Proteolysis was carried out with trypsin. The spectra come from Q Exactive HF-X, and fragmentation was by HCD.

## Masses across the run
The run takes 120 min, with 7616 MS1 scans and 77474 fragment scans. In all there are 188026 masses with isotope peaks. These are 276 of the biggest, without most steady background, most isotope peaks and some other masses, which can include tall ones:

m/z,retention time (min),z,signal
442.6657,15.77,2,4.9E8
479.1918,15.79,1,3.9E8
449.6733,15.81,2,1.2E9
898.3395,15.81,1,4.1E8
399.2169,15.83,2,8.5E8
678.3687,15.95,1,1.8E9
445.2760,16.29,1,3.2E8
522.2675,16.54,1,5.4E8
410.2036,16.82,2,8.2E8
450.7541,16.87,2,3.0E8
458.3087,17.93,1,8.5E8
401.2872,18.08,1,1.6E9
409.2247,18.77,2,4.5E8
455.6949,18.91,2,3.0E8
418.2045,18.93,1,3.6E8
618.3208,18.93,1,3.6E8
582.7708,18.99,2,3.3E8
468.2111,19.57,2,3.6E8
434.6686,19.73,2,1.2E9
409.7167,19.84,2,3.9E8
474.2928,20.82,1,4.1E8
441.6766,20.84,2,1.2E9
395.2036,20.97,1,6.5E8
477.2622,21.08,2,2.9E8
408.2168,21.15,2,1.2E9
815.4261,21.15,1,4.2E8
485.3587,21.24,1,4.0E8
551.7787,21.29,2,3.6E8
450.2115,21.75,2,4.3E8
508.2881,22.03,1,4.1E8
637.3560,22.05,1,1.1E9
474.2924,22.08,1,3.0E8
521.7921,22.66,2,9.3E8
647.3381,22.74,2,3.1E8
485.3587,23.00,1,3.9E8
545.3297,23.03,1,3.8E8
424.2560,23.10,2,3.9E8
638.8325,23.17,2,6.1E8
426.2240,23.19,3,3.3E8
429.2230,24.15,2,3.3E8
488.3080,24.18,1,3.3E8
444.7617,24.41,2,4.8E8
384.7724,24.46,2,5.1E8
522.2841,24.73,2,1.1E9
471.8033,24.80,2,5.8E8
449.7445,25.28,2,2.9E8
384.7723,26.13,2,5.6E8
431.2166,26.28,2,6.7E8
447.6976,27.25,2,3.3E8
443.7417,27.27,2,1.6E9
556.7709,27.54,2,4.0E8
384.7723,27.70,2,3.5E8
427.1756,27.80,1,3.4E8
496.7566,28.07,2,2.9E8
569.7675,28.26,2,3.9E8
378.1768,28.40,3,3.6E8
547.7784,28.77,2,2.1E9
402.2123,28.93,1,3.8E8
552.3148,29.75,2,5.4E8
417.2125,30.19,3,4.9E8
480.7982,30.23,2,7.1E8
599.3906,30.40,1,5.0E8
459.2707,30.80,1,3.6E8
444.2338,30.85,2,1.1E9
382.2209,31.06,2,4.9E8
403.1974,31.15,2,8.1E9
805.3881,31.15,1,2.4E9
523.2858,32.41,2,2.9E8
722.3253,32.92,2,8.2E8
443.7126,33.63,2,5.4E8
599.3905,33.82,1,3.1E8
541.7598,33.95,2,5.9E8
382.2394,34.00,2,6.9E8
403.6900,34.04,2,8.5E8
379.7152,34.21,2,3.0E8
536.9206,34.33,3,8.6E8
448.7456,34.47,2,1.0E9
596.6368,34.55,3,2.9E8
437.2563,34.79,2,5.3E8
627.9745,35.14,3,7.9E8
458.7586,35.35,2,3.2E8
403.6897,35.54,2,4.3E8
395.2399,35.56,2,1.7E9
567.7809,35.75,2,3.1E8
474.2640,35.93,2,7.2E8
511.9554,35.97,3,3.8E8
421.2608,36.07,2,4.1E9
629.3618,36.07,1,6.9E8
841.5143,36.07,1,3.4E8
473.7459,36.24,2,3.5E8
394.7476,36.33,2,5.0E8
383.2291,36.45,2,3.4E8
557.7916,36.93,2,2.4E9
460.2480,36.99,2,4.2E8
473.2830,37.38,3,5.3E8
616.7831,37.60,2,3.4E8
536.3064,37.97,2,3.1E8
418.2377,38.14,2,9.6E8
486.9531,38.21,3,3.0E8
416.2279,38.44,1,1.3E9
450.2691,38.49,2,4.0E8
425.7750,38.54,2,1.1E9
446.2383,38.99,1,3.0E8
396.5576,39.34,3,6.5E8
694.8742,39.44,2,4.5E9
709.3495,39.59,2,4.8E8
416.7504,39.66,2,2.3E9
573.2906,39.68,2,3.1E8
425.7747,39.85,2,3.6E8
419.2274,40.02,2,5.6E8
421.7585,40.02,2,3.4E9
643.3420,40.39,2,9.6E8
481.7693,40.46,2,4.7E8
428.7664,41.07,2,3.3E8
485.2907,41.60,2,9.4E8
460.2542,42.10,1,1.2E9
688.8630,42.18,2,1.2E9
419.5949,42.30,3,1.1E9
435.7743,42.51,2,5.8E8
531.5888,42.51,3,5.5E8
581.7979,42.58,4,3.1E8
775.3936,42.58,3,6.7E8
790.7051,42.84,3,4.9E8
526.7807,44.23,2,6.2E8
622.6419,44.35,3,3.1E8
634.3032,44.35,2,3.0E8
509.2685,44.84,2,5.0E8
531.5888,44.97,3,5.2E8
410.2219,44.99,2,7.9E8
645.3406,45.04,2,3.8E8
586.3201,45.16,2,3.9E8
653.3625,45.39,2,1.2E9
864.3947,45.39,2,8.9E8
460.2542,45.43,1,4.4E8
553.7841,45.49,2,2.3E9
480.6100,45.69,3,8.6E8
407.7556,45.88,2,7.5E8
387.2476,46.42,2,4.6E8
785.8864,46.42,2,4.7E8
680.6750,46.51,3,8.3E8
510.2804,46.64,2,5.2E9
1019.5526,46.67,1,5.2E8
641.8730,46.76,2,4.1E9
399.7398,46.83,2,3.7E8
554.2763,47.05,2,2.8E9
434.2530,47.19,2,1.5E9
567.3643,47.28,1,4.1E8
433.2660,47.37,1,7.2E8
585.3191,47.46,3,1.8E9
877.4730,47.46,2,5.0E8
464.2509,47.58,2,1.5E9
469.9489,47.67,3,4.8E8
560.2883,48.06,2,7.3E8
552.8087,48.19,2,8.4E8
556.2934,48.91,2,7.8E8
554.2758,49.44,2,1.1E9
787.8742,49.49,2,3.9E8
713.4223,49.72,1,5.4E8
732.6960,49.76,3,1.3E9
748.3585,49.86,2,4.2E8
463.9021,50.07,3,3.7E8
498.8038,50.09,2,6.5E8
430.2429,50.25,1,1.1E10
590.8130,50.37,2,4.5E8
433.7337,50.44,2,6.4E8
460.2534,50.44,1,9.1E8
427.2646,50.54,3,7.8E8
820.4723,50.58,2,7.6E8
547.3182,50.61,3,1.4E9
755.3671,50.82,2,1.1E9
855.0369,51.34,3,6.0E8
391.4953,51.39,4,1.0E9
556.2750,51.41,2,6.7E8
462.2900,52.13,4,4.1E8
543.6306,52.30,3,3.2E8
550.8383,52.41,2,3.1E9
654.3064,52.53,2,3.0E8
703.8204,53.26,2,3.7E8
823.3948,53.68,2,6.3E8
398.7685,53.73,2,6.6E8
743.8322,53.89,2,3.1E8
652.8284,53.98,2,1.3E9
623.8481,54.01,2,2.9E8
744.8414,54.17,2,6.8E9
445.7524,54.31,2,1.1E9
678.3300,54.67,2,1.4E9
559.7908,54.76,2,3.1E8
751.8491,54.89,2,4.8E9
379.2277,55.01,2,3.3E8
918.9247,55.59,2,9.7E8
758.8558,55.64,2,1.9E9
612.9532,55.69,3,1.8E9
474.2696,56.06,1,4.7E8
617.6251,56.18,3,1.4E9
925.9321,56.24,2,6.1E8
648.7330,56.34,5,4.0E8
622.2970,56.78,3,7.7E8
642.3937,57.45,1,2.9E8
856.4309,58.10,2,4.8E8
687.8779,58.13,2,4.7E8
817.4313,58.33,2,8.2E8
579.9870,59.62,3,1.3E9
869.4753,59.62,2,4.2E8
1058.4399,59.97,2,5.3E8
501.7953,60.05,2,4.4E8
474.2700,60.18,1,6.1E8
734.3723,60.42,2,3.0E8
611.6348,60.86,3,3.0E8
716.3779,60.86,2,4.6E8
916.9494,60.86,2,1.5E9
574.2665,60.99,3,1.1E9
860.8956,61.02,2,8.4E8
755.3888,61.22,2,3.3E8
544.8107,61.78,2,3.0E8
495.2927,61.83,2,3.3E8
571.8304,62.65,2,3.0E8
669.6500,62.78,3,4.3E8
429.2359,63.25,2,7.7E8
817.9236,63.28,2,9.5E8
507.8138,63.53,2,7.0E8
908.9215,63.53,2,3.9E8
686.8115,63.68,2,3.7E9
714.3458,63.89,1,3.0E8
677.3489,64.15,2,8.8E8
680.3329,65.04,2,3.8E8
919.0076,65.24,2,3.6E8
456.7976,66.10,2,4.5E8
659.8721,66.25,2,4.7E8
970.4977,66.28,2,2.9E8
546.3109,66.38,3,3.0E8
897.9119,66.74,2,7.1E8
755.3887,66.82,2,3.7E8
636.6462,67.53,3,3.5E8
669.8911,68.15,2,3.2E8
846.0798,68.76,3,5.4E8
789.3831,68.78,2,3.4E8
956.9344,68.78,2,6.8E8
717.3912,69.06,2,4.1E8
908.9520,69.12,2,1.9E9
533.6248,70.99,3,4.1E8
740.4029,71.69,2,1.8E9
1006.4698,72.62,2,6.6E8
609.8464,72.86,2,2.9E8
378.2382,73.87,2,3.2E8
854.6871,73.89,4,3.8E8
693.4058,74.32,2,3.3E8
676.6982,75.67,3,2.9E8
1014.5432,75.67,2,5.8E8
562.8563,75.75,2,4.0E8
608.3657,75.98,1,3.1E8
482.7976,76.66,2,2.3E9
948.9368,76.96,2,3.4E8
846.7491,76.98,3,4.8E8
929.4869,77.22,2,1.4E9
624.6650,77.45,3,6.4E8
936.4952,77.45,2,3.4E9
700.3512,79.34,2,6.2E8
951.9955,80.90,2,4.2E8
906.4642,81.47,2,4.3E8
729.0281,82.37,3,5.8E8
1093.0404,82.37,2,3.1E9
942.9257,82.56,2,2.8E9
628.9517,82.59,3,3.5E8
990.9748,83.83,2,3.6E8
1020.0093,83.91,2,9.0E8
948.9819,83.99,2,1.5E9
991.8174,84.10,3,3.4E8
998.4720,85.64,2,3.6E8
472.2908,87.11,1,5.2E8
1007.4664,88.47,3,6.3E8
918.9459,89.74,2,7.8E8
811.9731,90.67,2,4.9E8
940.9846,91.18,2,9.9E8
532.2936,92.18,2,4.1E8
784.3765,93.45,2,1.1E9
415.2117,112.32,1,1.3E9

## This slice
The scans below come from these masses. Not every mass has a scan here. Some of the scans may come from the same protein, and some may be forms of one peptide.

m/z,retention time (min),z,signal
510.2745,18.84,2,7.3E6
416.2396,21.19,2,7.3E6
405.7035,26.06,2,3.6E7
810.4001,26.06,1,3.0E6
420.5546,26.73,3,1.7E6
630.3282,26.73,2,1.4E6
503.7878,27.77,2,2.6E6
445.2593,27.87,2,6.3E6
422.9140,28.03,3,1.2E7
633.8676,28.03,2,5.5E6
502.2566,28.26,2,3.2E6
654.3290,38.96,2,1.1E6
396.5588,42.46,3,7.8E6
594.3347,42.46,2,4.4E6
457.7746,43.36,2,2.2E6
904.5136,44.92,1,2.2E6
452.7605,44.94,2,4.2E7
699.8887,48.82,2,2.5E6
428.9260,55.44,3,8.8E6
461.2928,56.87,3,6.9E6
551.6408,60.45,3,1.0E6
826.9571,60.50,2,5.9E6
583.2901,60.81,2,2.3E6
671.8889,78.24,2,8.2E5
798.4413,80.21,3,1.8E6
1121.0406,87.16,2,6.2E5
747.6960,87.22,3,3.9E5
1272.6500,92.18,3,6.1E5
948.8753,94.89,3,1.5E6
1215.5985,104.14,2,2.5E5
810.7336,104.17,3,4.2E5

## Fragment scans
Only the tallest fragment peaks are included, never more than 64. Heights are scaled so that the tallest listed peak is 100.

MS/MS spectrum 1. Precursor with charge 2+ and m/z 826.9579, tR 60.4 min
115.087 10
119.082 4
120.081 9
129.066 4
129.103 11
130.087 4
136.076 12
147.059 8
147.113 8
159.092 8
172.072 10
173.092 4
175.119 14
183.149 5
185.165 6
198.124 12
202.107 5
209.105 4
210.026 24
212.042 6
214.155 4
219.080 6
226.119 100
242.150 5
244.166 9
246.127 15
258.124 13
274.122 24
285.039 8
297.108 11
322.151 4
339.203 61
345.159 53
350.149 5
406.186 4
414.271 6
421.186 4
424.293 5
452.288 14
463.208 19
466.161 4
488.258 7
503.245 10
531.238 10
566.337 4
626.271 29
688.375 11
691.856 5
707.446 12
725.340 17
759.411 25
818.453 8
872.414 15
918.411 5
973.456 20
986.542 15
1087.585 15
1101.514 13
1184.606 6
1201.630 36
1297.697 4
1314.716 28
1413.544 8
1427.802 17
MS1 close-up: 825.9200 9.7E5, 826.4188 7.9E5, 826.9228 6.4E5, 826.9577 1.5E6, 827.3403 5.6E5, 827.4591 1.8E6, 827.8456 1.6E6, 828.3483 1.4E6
Peptide matches:
  PQIINTNIASLNAQR | 99%
Matched peaks:
m/z 175.119: y1
m/z 198.124: a2
m/z 214.155: internal QI-CO
m/z 226.119: b2
m/z 242.150: internal QI
m/z 339.203: b3
m/z 424.293: a4
m/z 452.288: b4
m/z 488.258: y4
m/z 688.375: y6
m/z 759.411: y7
m/z 818.453: prec-NH3^2+
m/z 986.542: y9
m/z 1087.585: y10
m/z 1184.606: y11-NH3
m/z 1201.630: y11
m/z 1297.697: y12-NH3
m/z 1314.716: y12
m/z 1427.802: y13

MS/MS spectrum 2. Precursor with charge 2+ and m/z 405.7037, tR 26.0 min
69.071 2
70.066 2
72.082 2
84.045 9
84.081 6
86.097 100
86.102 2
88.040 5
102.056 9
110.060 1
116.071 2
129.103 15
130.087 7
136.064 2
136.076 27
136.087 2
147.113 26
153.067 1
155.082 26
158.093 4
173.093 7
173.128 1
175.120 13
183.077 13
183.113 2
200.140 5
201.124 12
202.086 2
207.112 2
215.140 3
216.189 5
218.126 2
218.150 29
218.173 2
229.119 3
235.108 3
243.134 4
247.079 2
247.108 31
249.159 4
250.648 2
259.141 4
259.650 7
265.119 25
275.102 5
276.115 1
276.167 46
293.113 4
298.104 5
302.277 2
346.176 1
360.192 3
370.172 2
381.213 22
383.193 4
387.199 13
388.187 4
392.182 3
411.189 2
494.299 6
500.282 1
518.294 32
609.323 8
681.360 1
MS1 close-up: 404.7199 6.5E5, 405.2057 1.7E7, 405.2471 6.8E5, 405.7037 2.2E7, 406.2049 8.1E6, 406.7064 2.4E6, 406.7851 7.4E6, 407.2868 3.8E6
Peptide matches:
  EADLYAK at M+1 | 90%
Matched peaks:
m/z 84.045: Imm-E-H2O
m/z 84.081: Imm-K-NH3
m/z 86.097: Imm-L/I
m/z 88.040: Imm-D
m/z 102.056: a1
m/z 129.103: y1-H2O
m/z 130.087: y1-NH3
m/z 136.076: Imm-Y
m/z 147.113: y1
m/z 173.093: a2
m/z 183.077: b2-H2O
m/z 200.140: y2-H2O
m/z 201.124: y2-NH3
m/z 207.112: internal YA-CO
m/z 218.150: y2
m/z 229.119: internal DL
m/z 235.108: internal YA
m/z 298.104: b3-H2O
m/z 381.213: y3
m/z 392.182: internal DLY
m/z 411.189: b4-H2O
m/z 494.299: y4
m/z 609.323: y5

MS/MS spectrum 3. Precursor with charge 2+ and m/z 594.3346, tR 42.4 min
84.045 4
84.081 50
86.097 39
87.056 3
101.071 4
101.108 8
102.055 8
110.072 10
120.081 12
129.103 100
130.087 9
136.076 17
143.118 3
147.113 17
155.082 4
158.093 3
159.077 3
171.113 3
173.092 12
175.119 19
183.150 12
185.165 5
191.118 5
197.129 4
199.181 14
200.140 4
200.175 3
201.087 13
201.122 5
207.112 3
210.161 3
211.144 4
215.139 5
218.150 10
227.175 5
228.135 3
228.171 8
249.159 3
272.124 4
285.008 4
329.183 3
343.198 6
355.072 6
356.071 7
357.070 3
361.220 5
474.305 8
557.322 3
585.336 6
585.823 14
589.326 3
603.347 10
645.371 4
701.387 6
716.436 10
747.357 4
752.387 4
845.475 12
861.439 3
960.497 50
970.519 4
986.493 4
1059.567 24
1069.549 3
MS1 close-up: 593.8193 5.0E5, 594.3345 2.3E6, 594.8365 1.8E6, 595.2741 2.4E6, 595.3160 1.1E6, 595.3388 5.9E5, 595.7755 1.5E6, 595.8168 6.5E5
Peptide matches: unidentified

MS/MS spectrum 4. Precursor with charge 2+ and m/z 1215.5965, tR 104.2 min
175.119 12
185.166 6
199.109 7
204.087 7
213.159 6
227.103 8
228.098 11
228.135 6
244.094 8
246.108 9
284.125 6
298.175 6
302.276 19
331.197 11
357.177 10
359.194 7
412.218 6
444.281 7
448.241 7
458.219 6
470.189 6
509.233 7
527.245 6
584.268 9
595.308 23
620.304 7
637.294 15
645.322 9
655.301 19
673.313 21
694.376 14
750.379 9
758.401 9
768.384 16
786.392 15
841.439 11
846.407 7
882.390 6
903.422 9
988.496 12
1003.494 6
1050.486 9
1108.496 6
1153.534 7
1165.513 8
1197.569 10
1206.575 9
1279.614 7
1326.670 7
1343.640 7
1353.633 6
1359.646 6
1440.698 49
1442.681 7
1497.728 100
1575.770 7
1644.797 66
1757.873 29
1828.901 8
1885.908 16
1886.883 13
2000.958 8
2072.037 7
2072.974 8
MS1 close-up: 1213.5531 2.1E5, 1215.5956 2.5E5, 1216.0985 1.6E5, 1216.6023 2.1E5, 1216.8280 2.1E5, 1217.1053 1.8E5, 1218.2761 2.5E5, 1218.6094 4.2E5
Peptide matches:
  STGIADGALFGPEPEFFVFDSVK | 99%
Matched peaks:
m/z 199.109: internal PE-CO
m/z 227.103: internal PE
m/z 228.098: b3-H2O
m/z 244.094: internal ADG
m/z 246.108: b3
m/z 284.125: internal GPE
m/z 331.197: a4
m/z 357.177: internal GIAD
m/z 359.194: b4
m/z 412.218: b5-H2O
m/z 448.241: y4
m/z 527.245: b6-H2O
m/z 584.268: b7-H2O
m/z 595.308: y5
m/z 620.304: internal PEFFV
m/z 645.322: a8
m/z 655.301: b8-H2O
m/z 673.313: b8
m/z 694.376: y6
m/z 758.401: a9
m/z 768.384: b9-H2O
m/z 786.392: b9
m/z 841.439: y7
m/z 988.496: y8
m/z 1197.569: y10-NH3
m/z 1206.575: prec-H2O^2+
m/z 1343.640: y11
m/z 1440.698: y12
m/z 1442.681: b15
m/z 1497.728: y13
m/z 1644.797: y14
m/z 1757.873: y15
m/z 1828.901: y16
m/z 1885.908: y17
m/z 2000.958: y18
m/z 2072.037: y19

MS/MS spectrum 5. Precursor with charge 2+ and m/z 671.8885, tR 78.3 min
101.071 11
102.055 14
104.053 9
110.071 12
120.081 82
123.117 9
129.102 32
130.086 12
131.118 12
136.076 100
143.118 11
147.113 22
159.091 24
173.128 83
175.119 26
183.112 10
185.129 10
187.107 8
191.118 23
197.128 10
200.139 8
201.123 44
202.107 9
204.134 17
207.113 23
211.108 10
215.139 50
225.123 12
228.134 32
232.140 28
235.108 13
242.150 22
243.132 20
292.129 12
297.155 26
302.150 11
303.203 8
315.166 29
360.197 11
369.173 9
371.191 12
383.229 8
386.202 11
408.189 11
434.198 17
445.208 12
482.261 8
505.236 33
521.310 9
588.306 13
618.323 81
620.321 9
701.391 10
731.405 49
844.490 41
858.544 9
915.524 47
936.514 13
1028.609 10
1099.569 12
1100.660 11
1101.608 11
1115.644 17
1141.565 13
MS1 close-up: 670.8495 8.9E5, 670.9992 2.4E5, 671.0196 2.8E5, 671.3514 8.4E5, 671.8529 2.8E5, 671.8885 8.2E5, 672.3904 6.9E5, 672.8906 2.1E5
Peptide matches:
  ALGELKARELDK | 65%
  GGISWVRVGRGAK | 10%
Matched peaks (best match):
m/z 102.055: Imm-E
m/z 129.102: y1-H2O
m/z 130.086: y1-NH3
m/z 147.113: y1
m/z 185.129: b2
m/z 242.150: b3
m/z 371.191: b4
m/z 731.405: y6

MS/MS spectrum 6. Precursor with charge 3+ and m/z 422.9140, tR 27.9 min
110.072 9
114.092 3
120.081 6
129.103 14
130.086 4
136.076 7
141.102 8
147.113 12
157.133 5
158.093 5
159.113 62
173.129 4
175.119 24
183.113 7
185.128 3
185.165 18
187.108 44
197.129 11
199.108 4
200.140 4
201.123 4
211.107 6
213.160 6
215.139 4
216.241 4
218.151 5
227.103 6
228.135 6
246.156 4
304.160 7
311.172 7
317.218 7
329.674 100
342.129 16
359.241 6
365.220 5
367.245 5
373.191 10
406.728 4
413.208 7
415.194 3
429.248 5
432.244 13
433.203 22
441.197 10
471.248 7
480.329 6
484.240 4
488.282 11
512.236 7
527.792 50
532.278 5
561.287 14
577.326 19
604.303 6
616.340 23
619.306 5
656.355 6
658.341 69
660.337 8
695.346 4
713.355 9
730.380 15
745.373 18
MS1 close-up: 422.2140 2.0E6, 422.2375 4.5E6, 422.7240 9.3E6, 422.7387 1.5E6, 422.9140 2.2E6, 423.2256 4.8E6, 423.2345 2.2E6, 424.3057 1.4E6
Peptide matches:
  IVIERPAQNAR | 98%
Matched peaks:
m/z 158.093: y1-NH3
m/z 175.119: y1
m/z 185.165: a2
m/z 213.160: b2
m/z 246.156: y2
m/z 406.728: y7^2+
m/z 471.248: y8^2+
m/z 527.792: y9^2+
m/z 577.326: y10^2+
m/z 656.355: y6
Looks chimeric with: VSPEDVAK/2 at m/z 422.72, with y1 147.113, b2 187.108, y2 218.151, y3 317.218, y4 432.244, y5 561.287, y6 658.341, y7 745.373

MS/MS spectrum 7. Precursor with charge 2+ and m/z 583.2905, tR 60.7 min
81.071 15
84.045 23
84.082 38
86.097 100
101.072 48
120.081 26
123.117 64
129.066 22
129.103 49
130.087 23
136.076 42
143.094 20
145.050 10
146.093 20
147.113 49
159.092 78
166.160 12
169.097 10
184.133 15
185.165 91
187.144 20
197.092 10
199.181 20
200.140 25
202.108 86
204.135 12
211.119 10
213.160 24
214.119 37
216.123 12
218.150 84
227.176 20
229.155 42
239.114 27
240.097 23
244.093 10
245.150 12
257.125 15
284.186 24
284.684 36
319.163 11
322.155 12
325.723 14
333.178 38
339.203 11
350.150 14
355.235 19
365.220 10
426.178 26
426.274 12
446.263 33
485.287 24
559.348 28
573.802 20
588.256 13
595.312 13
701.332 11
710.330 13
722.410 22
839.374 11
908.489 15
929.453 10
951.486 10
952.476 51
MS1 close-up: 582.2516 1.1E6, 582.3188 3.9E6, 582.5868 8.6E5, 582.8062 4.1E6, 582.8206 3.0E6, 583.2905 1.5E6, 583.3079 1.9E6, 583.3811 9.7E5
Peptide matches:
  QSVIDEFEAK | 60%
  WRM(ox)TELDAK | 10%
Matched peaks (best match):
m/z 84.045: Imm-E-H2O
m/z 84.082: Imm-K-NH3
m/z 86.097: Imm-L/I
m/z 101.072: a1
m/z 120.081: Imm-F
m/z 129.103: y1-H2O
m/z 130.087: y1-NH3
m/z 147.113: y1
m/z 200.140: y2-H2O
m/z 218.150: y2

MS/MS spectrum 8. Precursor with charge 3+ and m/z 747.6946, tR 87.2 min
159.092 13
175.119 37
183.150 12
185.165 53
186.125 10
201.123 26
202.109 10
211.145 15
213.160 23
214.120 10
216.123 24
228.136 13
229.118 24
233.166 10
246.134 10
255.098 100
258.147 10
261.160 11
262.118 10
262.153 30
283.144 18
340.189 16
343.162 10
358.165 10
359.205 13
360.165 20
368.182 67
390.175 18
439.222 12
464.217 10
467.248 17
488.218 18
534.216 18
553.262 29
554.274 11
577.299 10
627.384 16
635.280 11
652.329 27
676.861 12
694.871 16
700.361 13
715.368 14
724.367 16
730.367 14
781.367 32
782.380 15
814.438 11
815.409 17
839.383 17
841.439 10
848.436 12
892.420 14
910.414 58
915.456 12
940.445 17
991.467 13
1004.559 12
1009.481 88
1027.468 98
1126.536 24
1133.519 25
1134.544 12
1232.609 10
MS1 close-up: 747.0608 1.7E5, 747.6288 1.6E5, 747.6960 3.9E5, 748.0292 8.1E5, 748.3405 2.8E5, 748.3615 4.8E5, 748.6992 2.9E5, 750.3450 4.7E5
Peptide matches:
  VIDGPFADFNGVVEEVNYEK | 99%
Matched peaks:
m/z 185.165: a2
m/z 213.160: b2
m/z 258.147: y2-H2O
m/z 343.162: internal EVN
m/z 439.222: y3
m/z 553.262: y4
m/z 652.329: y5
m/z 700.361: b7
m/z 781.367: y6
m/z 815.409: b8
m/z 892.420: y7-H2O
m/z 910.414: y7
m/z 991.467: y8-H2O
m/z 1009.481: y8
m/z 1133.519: b11
m/z 1232.609: b12

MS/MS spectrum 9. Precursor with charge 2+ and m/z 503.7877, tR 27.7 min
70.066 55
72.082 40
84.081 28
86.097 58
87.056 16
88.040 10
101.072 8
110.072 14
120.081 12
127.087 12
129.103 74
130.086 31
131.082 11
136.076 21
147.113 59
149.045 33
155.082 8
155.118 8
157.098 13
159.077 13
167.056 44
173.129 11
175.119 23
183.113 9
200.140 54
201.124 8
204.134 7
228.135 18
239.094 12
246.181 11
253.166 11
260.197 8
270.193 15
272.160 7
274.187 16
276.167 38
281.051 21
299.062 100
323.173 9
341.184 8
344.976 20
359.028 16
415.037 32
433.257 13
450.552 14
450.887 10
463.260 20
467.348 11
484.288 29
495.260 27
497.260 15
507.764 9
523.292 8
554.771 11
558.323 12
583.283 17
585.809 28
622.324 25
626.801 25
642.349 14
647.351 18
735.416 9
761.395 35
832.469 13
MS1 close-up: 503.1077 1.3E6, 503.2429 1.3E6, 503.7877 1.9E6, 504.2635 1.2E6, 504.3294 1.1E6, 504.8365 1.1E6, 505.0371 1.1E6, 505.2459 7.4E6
Peptide matches:
  RVIDYNVK | 55%
Matched peaks:
m/z 72.082: Imm-V
m/z 84.081: Imm-K-NH3
m/z 86.097: Imm-L/I
m/z 87.056: Imm-N
m/z 88.040: Imm-D
m/z 129.103: y1-H2O
m/z 130.086: y1-NH3
m/z 136.076: Imm-Y
m/z 147.113: y1
m/z 246.181: y2
m/z 484.288: b4
m/z 523.292: y4
m/z 647.351: b5
m/z 761.395: b6

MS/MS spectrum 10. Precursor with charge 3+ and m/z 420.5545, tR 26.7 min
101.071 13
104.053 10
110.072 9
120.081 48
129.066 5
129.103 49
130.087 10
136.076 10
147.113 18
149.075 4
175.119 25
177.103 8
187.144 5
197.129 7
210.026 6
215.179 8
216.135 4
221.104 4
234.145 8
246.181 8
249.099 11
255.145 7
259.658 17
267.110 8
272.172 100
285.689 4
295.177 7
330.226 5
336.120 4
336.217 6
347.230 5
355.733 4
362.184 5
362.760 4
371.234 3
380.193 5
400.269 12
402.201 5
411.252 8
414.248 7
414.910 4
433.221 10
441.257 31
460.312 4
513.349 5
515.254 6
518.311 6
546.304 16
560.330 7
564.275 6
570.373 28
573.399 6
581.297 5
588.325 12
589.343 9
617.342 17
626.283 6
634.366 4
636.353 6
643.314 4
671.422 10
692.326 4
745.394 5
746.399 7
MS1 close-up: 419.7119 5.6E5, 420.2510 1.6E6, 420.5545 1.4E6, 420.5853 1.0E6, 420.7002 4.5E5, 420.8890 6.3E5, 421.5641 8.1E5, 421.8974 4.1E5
Peptide matches:
  FREIAQQDPR | 99%
Matched peaks:
m/z 101.071: Imm-Q
m/z 120.081: Imm-F
m/z 175.119: y1
m/z 255.145: y2-NH3
m/z 272.172: y2
m/z 433.221: b3
m/z 515.254: y4
m/z 518.311: a4
m/z 546.304: b4
m/z 589.343: a5
m/z 617.342: b5
m/z 626.283: y5-NH3
m/z 643.314: y5
m/z 745.394: b6
Looks chimeric with: RVGQFTGIKPR/3 at m/z 420.25, with y3 400.269, b4 441.257, y4 513.349, y5 570.373, b5 588.325, y6 671.422, b7 746.399

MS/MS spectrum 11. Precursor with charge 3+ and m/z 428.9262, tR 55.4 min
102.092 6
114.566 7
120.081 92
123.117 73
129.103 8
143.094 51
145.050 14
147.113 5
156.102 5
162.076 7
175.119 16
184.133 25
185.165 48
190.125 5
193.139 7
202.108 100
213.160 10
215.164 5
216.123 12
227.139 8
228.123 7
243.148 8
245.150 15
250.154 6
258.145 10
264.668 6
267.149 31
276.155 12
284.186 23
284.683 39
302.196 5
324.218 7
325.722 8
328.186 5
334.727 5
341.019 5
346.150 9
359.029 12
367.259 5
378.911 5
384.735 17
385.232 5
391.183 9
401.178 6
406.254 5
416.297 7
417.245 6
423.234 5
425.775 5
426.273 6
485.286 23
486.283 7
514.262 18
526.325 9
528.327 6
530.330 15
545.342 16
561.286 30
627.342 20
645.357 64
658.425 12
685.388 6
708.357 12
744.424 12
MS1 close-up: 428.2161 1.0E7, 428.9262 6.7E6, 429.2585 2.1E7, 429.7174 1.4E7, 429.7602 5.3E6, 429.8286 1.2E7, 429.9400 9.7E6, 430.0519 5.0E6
Peptide matches: no peptide assigned

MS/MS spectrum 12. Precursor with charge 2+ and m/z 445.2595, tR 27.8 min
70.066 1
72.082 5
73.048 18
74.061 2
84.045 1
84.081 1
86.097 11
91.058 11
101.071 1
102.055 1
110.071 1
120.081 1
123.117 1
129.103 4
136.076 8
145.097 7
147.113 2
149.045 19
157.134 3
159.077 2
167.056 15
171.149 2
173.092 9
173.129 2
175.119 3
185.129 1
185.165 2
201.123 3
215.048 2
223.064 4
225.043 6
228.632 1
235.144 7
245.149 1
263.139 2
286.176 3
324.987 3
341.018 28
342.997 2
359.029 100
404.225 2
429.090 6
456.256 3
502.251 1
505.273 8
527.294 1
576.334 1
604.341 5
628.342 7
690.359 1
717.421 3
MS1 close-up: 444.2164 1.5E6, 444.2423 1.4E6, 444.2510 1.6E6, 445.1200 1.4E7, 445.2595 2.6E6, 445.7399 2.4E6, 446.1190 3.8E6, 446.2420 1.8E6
Peptide matches:
  TALVTGATR | 99%
Matched peaks:
m/z 72.082: Imm-V
m/z 74.061: a1
m/z 86.097: Imm-L/I
m/z 145.097: a2
m/z 173.092: b2
m/z 175.119: y1
m/z 286.176: b3
m/z 404.225: y4
m/z 505.273: y5
m/z 604.341: y6
m/z 717.421: y7

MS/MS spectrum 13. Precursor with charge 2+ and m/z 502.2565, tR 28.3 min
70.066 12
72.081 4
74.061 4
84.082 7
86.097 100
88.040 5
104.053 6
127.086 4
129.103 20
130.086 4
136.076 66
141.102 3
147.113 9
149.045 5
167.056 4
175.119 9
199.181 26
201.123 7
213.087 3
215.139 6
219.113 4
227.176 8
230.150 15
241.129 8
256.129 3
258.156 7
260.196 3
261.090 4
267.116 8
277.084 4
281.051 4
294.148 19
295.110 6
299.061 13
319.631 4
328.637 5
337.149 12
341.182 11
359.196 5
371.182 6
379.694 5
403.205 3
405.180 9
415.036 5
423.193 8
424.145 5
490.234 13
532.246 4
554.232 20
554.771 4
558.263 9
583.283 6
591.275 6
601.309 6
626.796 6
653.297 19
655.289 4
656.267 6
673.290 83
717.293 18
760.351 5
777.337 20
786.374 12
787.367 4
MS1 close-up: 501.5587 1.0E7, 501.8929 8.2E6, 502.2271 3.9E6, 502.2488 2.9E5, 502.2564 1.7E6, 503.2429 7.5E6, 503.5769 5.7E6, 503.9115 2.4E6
Peptide matches: unassigned
Seems to contain ions of: TREGNDLYMEM(ox)K/3 at m/z 501.56, with y1 147.113, b2 258.156, y2 294.148, y3 423.193, y4 554.232, b5 558.263, b6 673.290, y5 717.293, b7 786.374

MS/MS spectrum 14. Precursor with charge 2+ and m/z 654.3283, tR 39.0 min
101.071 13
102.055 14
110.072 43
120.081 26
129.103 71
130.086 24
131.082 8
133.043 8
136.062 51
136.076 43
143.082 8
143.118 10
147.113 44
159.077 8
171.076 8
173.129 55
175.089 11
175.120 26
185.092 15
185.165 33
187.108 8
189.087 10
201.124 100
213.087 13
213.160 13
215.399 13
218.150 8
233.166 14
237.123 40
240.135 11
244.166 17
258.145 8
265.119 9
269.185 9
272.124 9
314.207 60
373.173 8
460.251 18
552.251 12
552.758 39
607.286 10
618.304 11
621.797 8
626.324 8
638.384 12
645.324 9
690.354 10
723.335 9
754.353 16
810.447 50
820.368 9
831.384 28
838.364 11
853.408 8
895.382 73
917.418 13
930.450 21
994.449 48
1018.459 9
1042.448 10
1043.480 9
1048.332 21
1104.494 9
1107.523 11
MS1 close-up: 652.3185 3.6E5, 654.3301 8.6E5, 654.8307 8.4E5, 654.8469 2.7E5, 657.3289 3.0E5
Peptide matches:
  SLIVGDTEM(ox)AQK | 99%
Matched peaks:
m/z 101.071: Imm-Q
m/z 102.055: Imm-E
m/z 129.103: y1-H2O
m/z 130.086: y1-NH3
m/z 147.113: y1
m/z 173.129: a2
m/z 201.124: b2
m/z 258.145: y2-NH3
m/z 272.124: internal VGD
m/z 314.207: b3
m/z 373.173: internal VGDT
m/z 645.324: prec-H2O^2+
m/z 723.335: y6
m/z 831.384: y8-CH4SO
m/z 838.364: y7
m/z 895.382: y8
m/z 930.450: y9-CH4SO
m/z 994.449: y9

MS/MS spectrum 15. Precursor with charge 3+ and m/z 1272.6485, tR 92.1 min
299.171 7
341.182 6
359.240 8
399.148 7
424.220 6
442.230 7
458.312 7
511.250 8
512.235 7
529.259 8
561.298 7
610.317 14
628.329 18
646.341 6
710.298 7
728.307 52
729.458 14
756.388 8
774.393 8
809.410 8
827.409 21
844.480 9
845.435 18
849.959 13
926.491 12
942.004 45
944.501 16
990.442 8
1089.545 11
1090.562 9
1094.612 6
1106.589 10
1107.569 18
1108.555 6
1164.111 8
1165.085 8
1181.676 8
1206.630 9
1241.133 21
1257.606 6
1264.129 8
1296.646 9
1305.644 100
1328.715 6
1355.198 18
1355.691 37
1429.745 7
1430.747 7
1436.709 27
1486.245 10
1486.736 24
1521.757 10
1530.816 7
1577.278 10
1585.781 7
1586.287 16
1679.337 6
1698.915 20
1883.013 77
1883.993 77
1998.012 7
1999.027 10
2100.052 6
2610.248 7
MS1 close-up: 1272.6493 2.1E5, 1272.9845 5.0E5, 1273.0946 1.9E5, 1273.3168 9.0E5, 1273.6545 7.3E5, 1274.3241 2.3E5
Peptide matches:
  TGSITSVQAVYVPADDLTDPSPATTFSHLDATVVLAR | 99%
Matched peaks:
m/z 299.171: internal VQA
m/z 341.182: b4-H2O
m/z 359.240: y3
m/z 399.148: internal PADD
m/z 442.230: b5-H2O
m/z 458.312: y4
m/z 512.235: internal PADDL
m/z 529.259: b6-H2O
m/z 628.329: b7-H2O
m/z 646.341: b7
m/z 729.458: y7
m/z 756.388: b8-H2O
m/z 774.393: b8
m/z 844.480: y8
m/z 845.435: b9
m/z 849.959: y16^2+
m/z 926.491: b10-H2O
m/z 942.004: y18^2+
m/z 944.501: b10
m/z 1089.545: b11-H2O
m/z 1090.562: b11-NH3
m/z 1094.612: y10
m/z 1106.589: y21^2+
m/z 1107.569: b11
m/z 1164.111: y22^2+
m/z 1181.676: y11
m/z 1206.630: b12
m/z 1296.646: y25-H2O^2+
m/z 1305.644: y25^2+
m/z 1328.715: y12
m/z 1355.198: y26^2+
m/z 1355.691: y26^2+ 13C
m/z 1436.709: y27^2+
m/z 1486.245: y28^2+
m/z 1486.736: b29^2+
m/z 1521.757: y29^2+
m/z 1530.816: y14
m/z 1577.278: y30-NH3^2+
m/z 1585.781: y30^2+
m/z 1586.287: y30^2+ 13C
m/z 1698.915: y16
m/z 1883.013: y18
m/z 1998.012: y19
m/z 1999.027: y19 13C
m/z 2100.052: b21-H2O

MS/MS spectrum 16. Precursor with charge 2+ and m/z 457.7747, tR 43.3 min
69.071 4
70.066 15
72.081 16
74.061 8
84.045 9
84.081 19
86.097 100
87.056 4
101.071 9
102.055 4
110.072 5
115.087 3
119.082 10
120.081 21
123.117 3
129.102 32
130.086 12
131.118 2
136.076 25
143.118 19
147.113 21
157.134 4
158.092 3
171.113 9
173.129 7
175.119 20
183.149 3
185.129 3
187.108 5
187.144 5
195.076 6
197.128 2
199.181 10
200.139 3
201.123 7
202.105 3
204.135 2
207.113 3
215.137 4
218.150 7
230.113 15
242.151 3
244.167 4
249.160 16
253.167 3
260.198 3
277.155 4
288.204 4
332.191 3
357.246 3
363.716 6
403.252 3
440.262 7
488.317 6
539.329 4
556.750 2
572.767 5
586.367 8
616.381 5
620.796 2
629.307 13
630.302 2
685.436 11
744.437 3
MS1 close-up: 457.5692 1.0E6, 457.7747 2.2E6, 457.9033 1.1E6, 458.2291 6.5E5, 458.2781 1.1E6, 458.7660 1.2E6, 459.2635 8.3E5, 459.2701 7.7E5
Peptide matches:
  TQVANLLR | 90%
Matched peaks:
m/z 72.081: Imm-V
m/z 74.061: a1
m/z 84.045: Imm-Q-NH3
m/z 86.097: Imm-L/I
m/z 87.056: Imm-N
m/z 101.071: Imm-Q
m/z 158.092: y1-NH3
m/z 175.119: y1
m/z 230.113: b2
m/z 288.204: y2
m/z 586.367: y5
m/z 685.436: y6

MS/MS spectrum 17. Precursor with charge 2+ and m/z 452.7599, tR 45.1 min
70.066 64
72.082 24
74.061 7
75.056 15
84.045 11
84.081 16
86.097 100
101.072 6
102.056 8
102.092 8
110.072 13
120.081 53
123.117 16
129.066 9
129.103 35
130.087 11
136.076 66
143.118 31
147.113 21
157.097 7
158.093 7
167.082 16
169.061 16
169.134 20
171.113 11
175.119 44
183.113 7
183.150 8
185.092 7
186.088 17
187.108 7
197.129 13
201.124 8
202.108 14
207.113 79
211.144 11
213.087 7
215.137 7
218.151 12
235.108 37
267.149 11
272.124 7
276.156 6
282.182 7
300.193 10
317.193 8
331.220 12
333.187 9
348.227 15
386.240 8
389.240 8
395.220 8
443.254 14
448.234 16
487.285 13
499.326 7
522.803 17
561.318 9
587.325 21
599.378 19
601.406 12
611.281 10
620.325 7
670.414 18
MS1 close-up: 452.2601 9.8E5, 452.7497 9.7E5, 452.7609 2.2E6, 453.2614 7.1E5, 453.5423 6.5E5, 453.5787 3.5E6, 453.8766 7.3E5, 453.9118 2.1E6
Peptide matches:
  AYAPLLEK | 99%
Matched peaks:
m/z 70.066: Imm-P
m/z 84.045: Imm-E-H2O
m/z 84.081: Imm-K-NH3
m/z 86.097: Imm-L/I
m/z 102.056: Imm-E
m/z 129.103: y1-H2O
m/z 130.087: y1-NH3
m/z 136.076: Imm-Y
m/z 147.113: y1
m/z 207.113: a2
m/z 235.108: b2
m/z 276.156: y2
m/z 282.182: internal APL
m/z 300.193: y5^2+
m/z 389.240: y3
m/z 599.378: y5
m/z 670.414: y6

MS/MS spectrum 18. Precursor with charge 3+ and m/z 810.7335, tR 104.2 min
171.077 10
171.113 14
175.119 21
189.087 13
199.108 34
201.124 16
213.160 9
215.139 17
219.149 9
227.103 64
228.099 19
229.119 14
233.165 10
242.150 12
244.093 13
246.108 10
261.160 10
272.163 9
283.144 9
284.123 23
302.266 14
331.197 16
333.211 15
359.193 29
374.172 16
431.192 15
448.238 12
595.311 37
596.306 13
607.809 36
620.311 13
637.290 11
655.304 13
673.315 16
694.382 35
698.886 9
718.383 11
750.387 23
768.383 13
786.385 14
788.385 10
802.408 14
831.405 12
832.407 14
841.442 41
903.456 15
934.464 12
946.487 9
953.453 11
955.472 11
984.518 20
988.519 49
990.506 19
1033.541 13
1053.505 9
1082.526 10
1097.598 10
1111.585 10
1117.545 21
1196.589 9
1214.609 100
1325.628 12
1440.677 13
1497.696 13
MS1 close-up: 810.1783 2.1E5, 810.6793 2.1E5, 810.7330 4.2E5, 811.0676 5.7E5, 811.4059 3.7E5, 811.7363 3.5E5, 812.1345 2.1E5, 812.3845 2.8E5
Same neutral mass as scan 4, in a different charge state and at about the same time. Recurring here: scan 4's b8, b9, y4, y5, y6, y7, y8 and y12.
Peptide matches:
  STGIADGALFGPEPEFFVFDSVK | 99%
Matched peaks:
m/z 171.077: b2-H2O
m/z 171.113: internal GI
m/z 189.087: b2
m/z 199.108: internal PE-CO
m/z 227.103: internal PE
m/z 228.099: b3-H2O
m/z 233.165: internal LF-CO
m/z 242.150: internal GIA
m/z 244.093: internal ADG
m/z 246.108: b3
m/z 261.160: internal LF
m/z 284.123: internal GPE
m/z 331.197: a4
m/z 333.211: y3
m/z 359.193: b4
m/z 374.172: internal PEF
m/z 431.192: internal FGPE
m/z 448.238: y4
m/z 595.311: y5
m/z 607.809: y10^2+
m/z 620.311: internal PEFFV
m/z 655.304: b8-H2O
m/z 673.315: b8
m/z 694.382: y6
m/z 768.383: b9-H2O
m/z 786.385: b9
m/z 841.442: y7
m/z 934.464: y17-H2O^2+
m/z 988.519: y8
m/z 990.506: b11
m/z 1117.545: y9
m/z 1196.589: y10-H2O
m/z 1214.609: y10
m/z 1325.628: y11-H2O
m/z 1440.677: y12

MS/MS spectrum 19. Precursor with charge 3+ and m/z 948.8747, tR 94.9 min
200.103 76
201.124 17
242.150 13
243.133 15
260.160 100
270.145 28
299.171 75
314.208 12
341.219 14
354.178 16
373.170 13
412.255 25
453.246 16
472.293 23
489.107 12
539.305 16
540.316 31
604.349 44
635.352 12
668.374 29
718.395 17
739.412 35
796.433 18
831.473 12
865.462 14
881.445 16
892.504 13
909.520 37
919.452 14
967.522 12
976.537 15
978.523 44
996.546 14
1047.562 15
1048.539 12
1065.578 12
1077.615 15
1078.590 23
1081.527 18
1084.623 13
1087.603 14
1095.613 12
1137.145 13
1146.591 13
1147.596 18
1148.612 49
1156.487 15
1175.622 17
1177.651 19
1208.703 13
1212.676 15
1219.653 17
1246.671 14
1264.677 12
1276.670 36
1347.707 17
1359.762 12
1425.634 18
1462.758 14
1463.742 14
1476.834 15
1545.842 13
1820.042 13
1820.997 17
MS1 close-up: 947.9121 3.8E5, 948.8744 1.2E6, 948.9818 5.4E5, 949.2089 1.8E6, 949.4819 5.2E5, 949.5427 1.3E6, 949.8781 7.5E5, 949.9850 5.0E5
Peptide matches:
  AQVLQQAGISVLAQANARPQQVLSLLQ | 99%
Matched peaks:
m/z 200.103: b2
m/z 201.124: internal IS
m/z 242.150: y2-H2O
m/z 243.133: y2-NH3
m/z 260.160: y2
m/z 299.171: b3
m/z 314.208: internal LSL
m/z 341.219: internal QVL
m/z 354.178: internal PQQ
m/z 412.255: b4
m/z 453.246: internal PQQV
m/z 540.316: b5
m/z 668.374: b6
m/z 739.412: b7
m/z 796.433: b8
m/z 892.504: b9-NH3
m/z 909.520: b9
m/z 978.523: b10-H2O
m/z 996.546: b10
m/z 1077.615: b11-H2O
m/z 1078.590: b11-NH3
m/z 1095.613: b11
m/z 1208.703: b12
m/z 1820.042: b18
Looks chimeric with: SSIFDAGAGIM(ox)LNPNFVK/2 at m/z 948.98, with y5 604.349, y7 831.473, b10 919.452, y10 1148.612, y11 1219.653, y12 1276.670, y13 1347.707

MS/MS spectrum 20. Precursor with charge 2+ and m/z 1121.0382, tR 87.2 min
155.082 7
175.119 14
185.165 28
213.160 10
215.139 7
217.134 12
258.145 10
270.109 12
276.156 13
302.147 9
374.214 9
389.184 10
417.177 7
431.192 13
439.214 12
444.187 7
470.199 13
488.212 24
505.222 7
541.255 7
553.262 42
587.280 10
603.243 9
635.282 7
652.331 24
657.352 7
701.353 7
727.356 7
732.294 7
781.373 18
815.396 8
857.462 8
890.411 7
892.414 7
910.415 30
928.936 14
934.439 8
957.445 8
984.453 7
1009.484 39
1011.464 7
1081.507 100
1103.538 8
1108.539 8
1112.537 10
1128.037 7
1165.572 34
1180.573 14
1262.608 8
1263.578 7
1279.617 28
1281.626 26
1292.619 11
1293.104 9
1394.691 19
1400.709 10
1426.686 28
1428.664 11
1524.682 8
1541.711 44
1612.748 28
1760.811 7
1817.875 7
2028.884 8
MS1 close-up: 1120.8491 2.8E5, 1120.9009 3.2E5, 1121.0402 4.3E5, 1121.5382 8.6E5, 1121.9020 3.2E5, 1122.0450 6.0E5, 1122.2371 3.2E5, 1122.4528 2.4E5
The same neutral mass as scan 8, in a different charge state and at about the same time. Recurring here: that scan's b2, b8, y3, y4, y5, y6, y7 and y8.
Peptide matches:
  VIDGPFADFNGVVEEVNYEK | 99%
Matched peaks:
m/z 155.082: internal GP
m/z 185.165: a2
m/z 213.160: b2
m/z 258.145: y2-H2O
m/z 270.109: internal DGP
m/z 276.156: y2
m/z 417.177: internal DGPF
m/z 431.192: internal PFAD
m/z 439.214: y3
m/z 553.262: y4
m/z 652.331: y5
m/z 781.373: y6
m/z 815.396: b8
m/z 910.415: y7
m/z 928.936: y16^2+
m/z 957.445: y17^2+
m/z 1009.484: y8
m/z 1165.572: y10
m/z 1279.617: y11
m/z 1426.686: y12
m/z 1524.682: y13-NH3
m/z 1541.711: y13
m/z 1612.748: y14

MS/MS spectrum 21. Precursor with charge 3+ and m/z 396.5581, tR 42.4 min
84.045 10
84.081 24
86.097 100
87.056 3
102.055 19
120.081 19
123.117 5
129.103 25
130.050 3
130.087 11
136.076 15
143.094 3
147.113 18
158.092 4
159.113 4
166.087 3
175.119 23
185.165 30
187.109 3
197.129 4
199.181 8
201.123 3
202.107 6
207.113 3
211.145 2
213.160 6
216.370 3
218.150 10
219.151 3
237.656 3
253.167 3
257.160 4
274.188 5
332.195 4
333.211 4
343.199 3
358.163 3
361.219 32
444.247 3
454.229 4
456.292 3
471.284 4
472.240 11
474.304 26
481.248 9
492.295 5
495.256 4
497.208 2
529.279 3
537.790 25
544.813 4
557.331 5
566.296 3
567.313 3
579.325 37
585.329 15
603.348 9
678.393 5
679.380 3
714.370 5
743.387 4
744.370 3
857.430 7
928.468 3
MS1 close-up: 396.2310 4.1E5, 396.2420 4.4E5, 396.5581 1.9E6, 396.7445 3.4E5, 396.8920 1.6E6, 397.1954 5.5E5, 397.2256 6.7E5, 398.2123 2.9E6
Peptide matches: none found

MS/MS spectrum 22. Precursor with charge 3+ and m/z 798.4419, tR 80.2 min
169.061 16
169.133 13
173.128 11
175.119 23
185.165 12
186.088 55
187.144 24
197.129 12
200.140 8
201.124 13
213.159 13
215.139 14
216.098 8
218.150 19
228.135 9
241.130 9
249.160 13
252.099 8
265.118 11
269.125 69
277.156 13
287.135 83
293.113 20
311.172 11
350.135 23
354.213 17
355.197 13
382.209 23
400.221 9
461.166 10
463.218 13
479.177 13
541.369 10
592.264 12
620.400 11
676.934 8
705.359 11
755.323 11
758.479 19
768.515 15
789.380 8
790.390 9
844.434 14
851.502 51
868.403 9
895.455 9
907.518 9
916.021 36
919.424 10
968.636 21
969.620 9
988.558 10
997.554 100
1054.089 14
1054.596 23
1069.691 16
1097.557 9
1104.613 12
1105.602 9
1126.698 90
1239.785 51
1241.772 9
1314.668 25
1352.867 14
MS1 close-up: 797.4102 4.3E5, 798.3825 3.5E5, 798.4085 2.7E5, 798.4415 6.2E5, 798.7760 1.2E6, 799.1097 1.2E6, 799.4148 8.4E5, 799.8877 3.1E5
Peptide matches:
  ANTIYEGEYLLGTSIARPLIAK | 99%
Matched peaks:
m/z 169.061: b2-NH3
m/z 186.088: b2
m/z 187.144: internal TI-CO
m/z 197.129: internal TI-H2O
m/z 200.140: y2-H2O
m/z 201.124: y2-NH3
m/z 215.139: internal TI
m/z 216.098: internal NT
m/z 218.150: y2
m/z 249.160: internal IY-CO
m/z 265.118: internal YE-CO
m/z 269.125: b3-H2O
m/z 277.156: internal IY
m/z 287.135: b3
m/z 293.113: internal YE
m/z 350.135: internal YEG
m/z 382.209: b4-H2O
m/z 400.221: b4
m/z 463.218: internal IYEG
m/z 479.177: internal YEGE
m/z 541.369: y5
m/z 620.400: y12^2+
m/z 676.934: y13^2+
m/z 758.479: y14^2+
m/z 768.515: y7
m/z 851.502: y16^2+
m/z 907.518: y17-NH3^2+
m/z 916.021: y17^2+
m/z 968.636: y9
m/z 988.558: y18-H2O^2+
m/z 997.554: y18^2+
m/z 1054.089: y19^2+
m/z 1054.596: y19^2+ 13C
m/z 1069.691: y10
m/z 1104.613: y20^2+
m/z 1126.698: y11
m/z 1239.785: y12
m/z 1352.867: y13

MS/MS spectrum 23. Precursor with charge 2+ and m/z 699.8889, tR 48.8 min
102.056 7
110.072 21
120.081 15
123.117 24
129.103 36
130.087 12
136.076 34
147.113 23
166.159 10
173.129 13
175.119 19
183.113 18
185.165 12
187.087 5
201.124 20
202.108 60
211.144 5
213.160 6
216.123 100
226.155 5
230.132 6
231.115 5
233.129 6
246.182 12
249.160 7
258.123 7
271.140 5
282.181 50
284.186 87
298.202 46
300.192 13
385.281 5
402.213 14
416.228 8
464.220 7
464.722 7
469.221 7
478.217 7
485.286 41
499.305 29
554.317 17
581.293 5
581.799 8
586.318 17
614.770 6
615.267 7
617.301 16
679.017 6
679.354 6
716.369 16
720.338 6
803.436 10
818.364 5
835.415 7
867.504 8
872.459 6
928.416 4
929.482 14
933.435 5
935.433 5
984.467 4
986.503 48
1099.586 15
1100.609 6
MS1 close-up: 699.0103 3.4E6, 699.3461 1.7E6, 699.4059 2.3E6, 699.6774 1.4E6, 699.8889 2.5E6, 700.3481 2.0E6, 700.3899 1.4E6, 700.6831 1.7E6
Peptide matches:
  VTVIGGGVVGENAAR | 99%
Matched peaks:
m/z 102.056: Imm-E
m/z 173.129: a2
m/z 175.119: y1
m/z 183.113: b2-H2O
m/z 201.124: b2
m/z 271.140: internal GGGV
m/z 282.181: b3-H2O
m/z 300.192: b3
m/z 617.301: y6
m/z 716.369: y7
m/z 872.459: y9
m/z 929.482: y10
m/z 986.503: y11
m/z 1099.586: y12

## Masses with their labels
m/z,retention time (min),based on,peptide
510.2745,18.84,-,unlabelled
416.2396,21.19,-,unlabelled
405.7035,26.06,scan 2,EADLYAK at M+1
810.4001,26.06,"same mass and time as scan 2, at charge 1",EADLYAK at M+1
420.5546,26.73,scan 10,FREIAQQDPR
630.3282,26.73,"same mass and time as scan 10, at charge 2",FREIAQQDPR
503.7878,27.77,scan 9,RVIDYNVK (uncertain)
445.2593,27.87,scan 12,TALVTGATR
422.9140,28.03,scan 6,IVIERPAQNAR
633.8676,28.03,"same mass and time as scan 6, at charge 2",IVIERPAQNAR
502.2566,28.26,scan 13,unlabelled
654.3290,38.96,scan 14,SLIVGDTEM(ox)AQK
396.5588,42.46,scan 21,unlabelled
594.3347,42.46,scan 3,unlabelled
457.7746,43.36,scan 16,TQVANLLR
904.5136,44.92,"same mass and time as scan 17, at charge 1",AYAPLLEK
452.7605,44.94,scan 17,AYAPLLEK
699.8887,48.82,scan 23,VTVIGGGVVGENAAR
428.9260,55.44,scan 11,unlabelled
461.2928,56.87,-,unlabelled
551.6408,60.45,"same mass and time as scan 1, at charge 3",PQIINTNIASLNAQR
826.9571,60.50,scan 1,PQIINTNIASLNAQR
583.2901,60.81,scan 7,QSVIDEFEAK (uncertain)
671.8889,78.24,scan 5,ALGELKARELDK (uncertain)
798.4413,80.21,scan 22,ANTIYEGEYLLGTSIARPLIAK
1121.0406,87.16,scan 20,VIDGPFADFNGVVEEVNYEK
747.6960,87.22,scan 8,VIDGPFADFNGVVEEVNYEK
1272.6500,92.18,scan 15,TGSITSVQAVYVPADDLTDPSPATTFSHLDATVVLAR
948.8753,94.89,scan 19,AQVLQQAGISVLAQANARPQQVLSLLQ
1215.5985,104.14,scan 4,STGIADGALFGPEPEFFVFDSVK
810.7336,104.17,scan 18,STGIADGALFGPEPEFFVFDSVK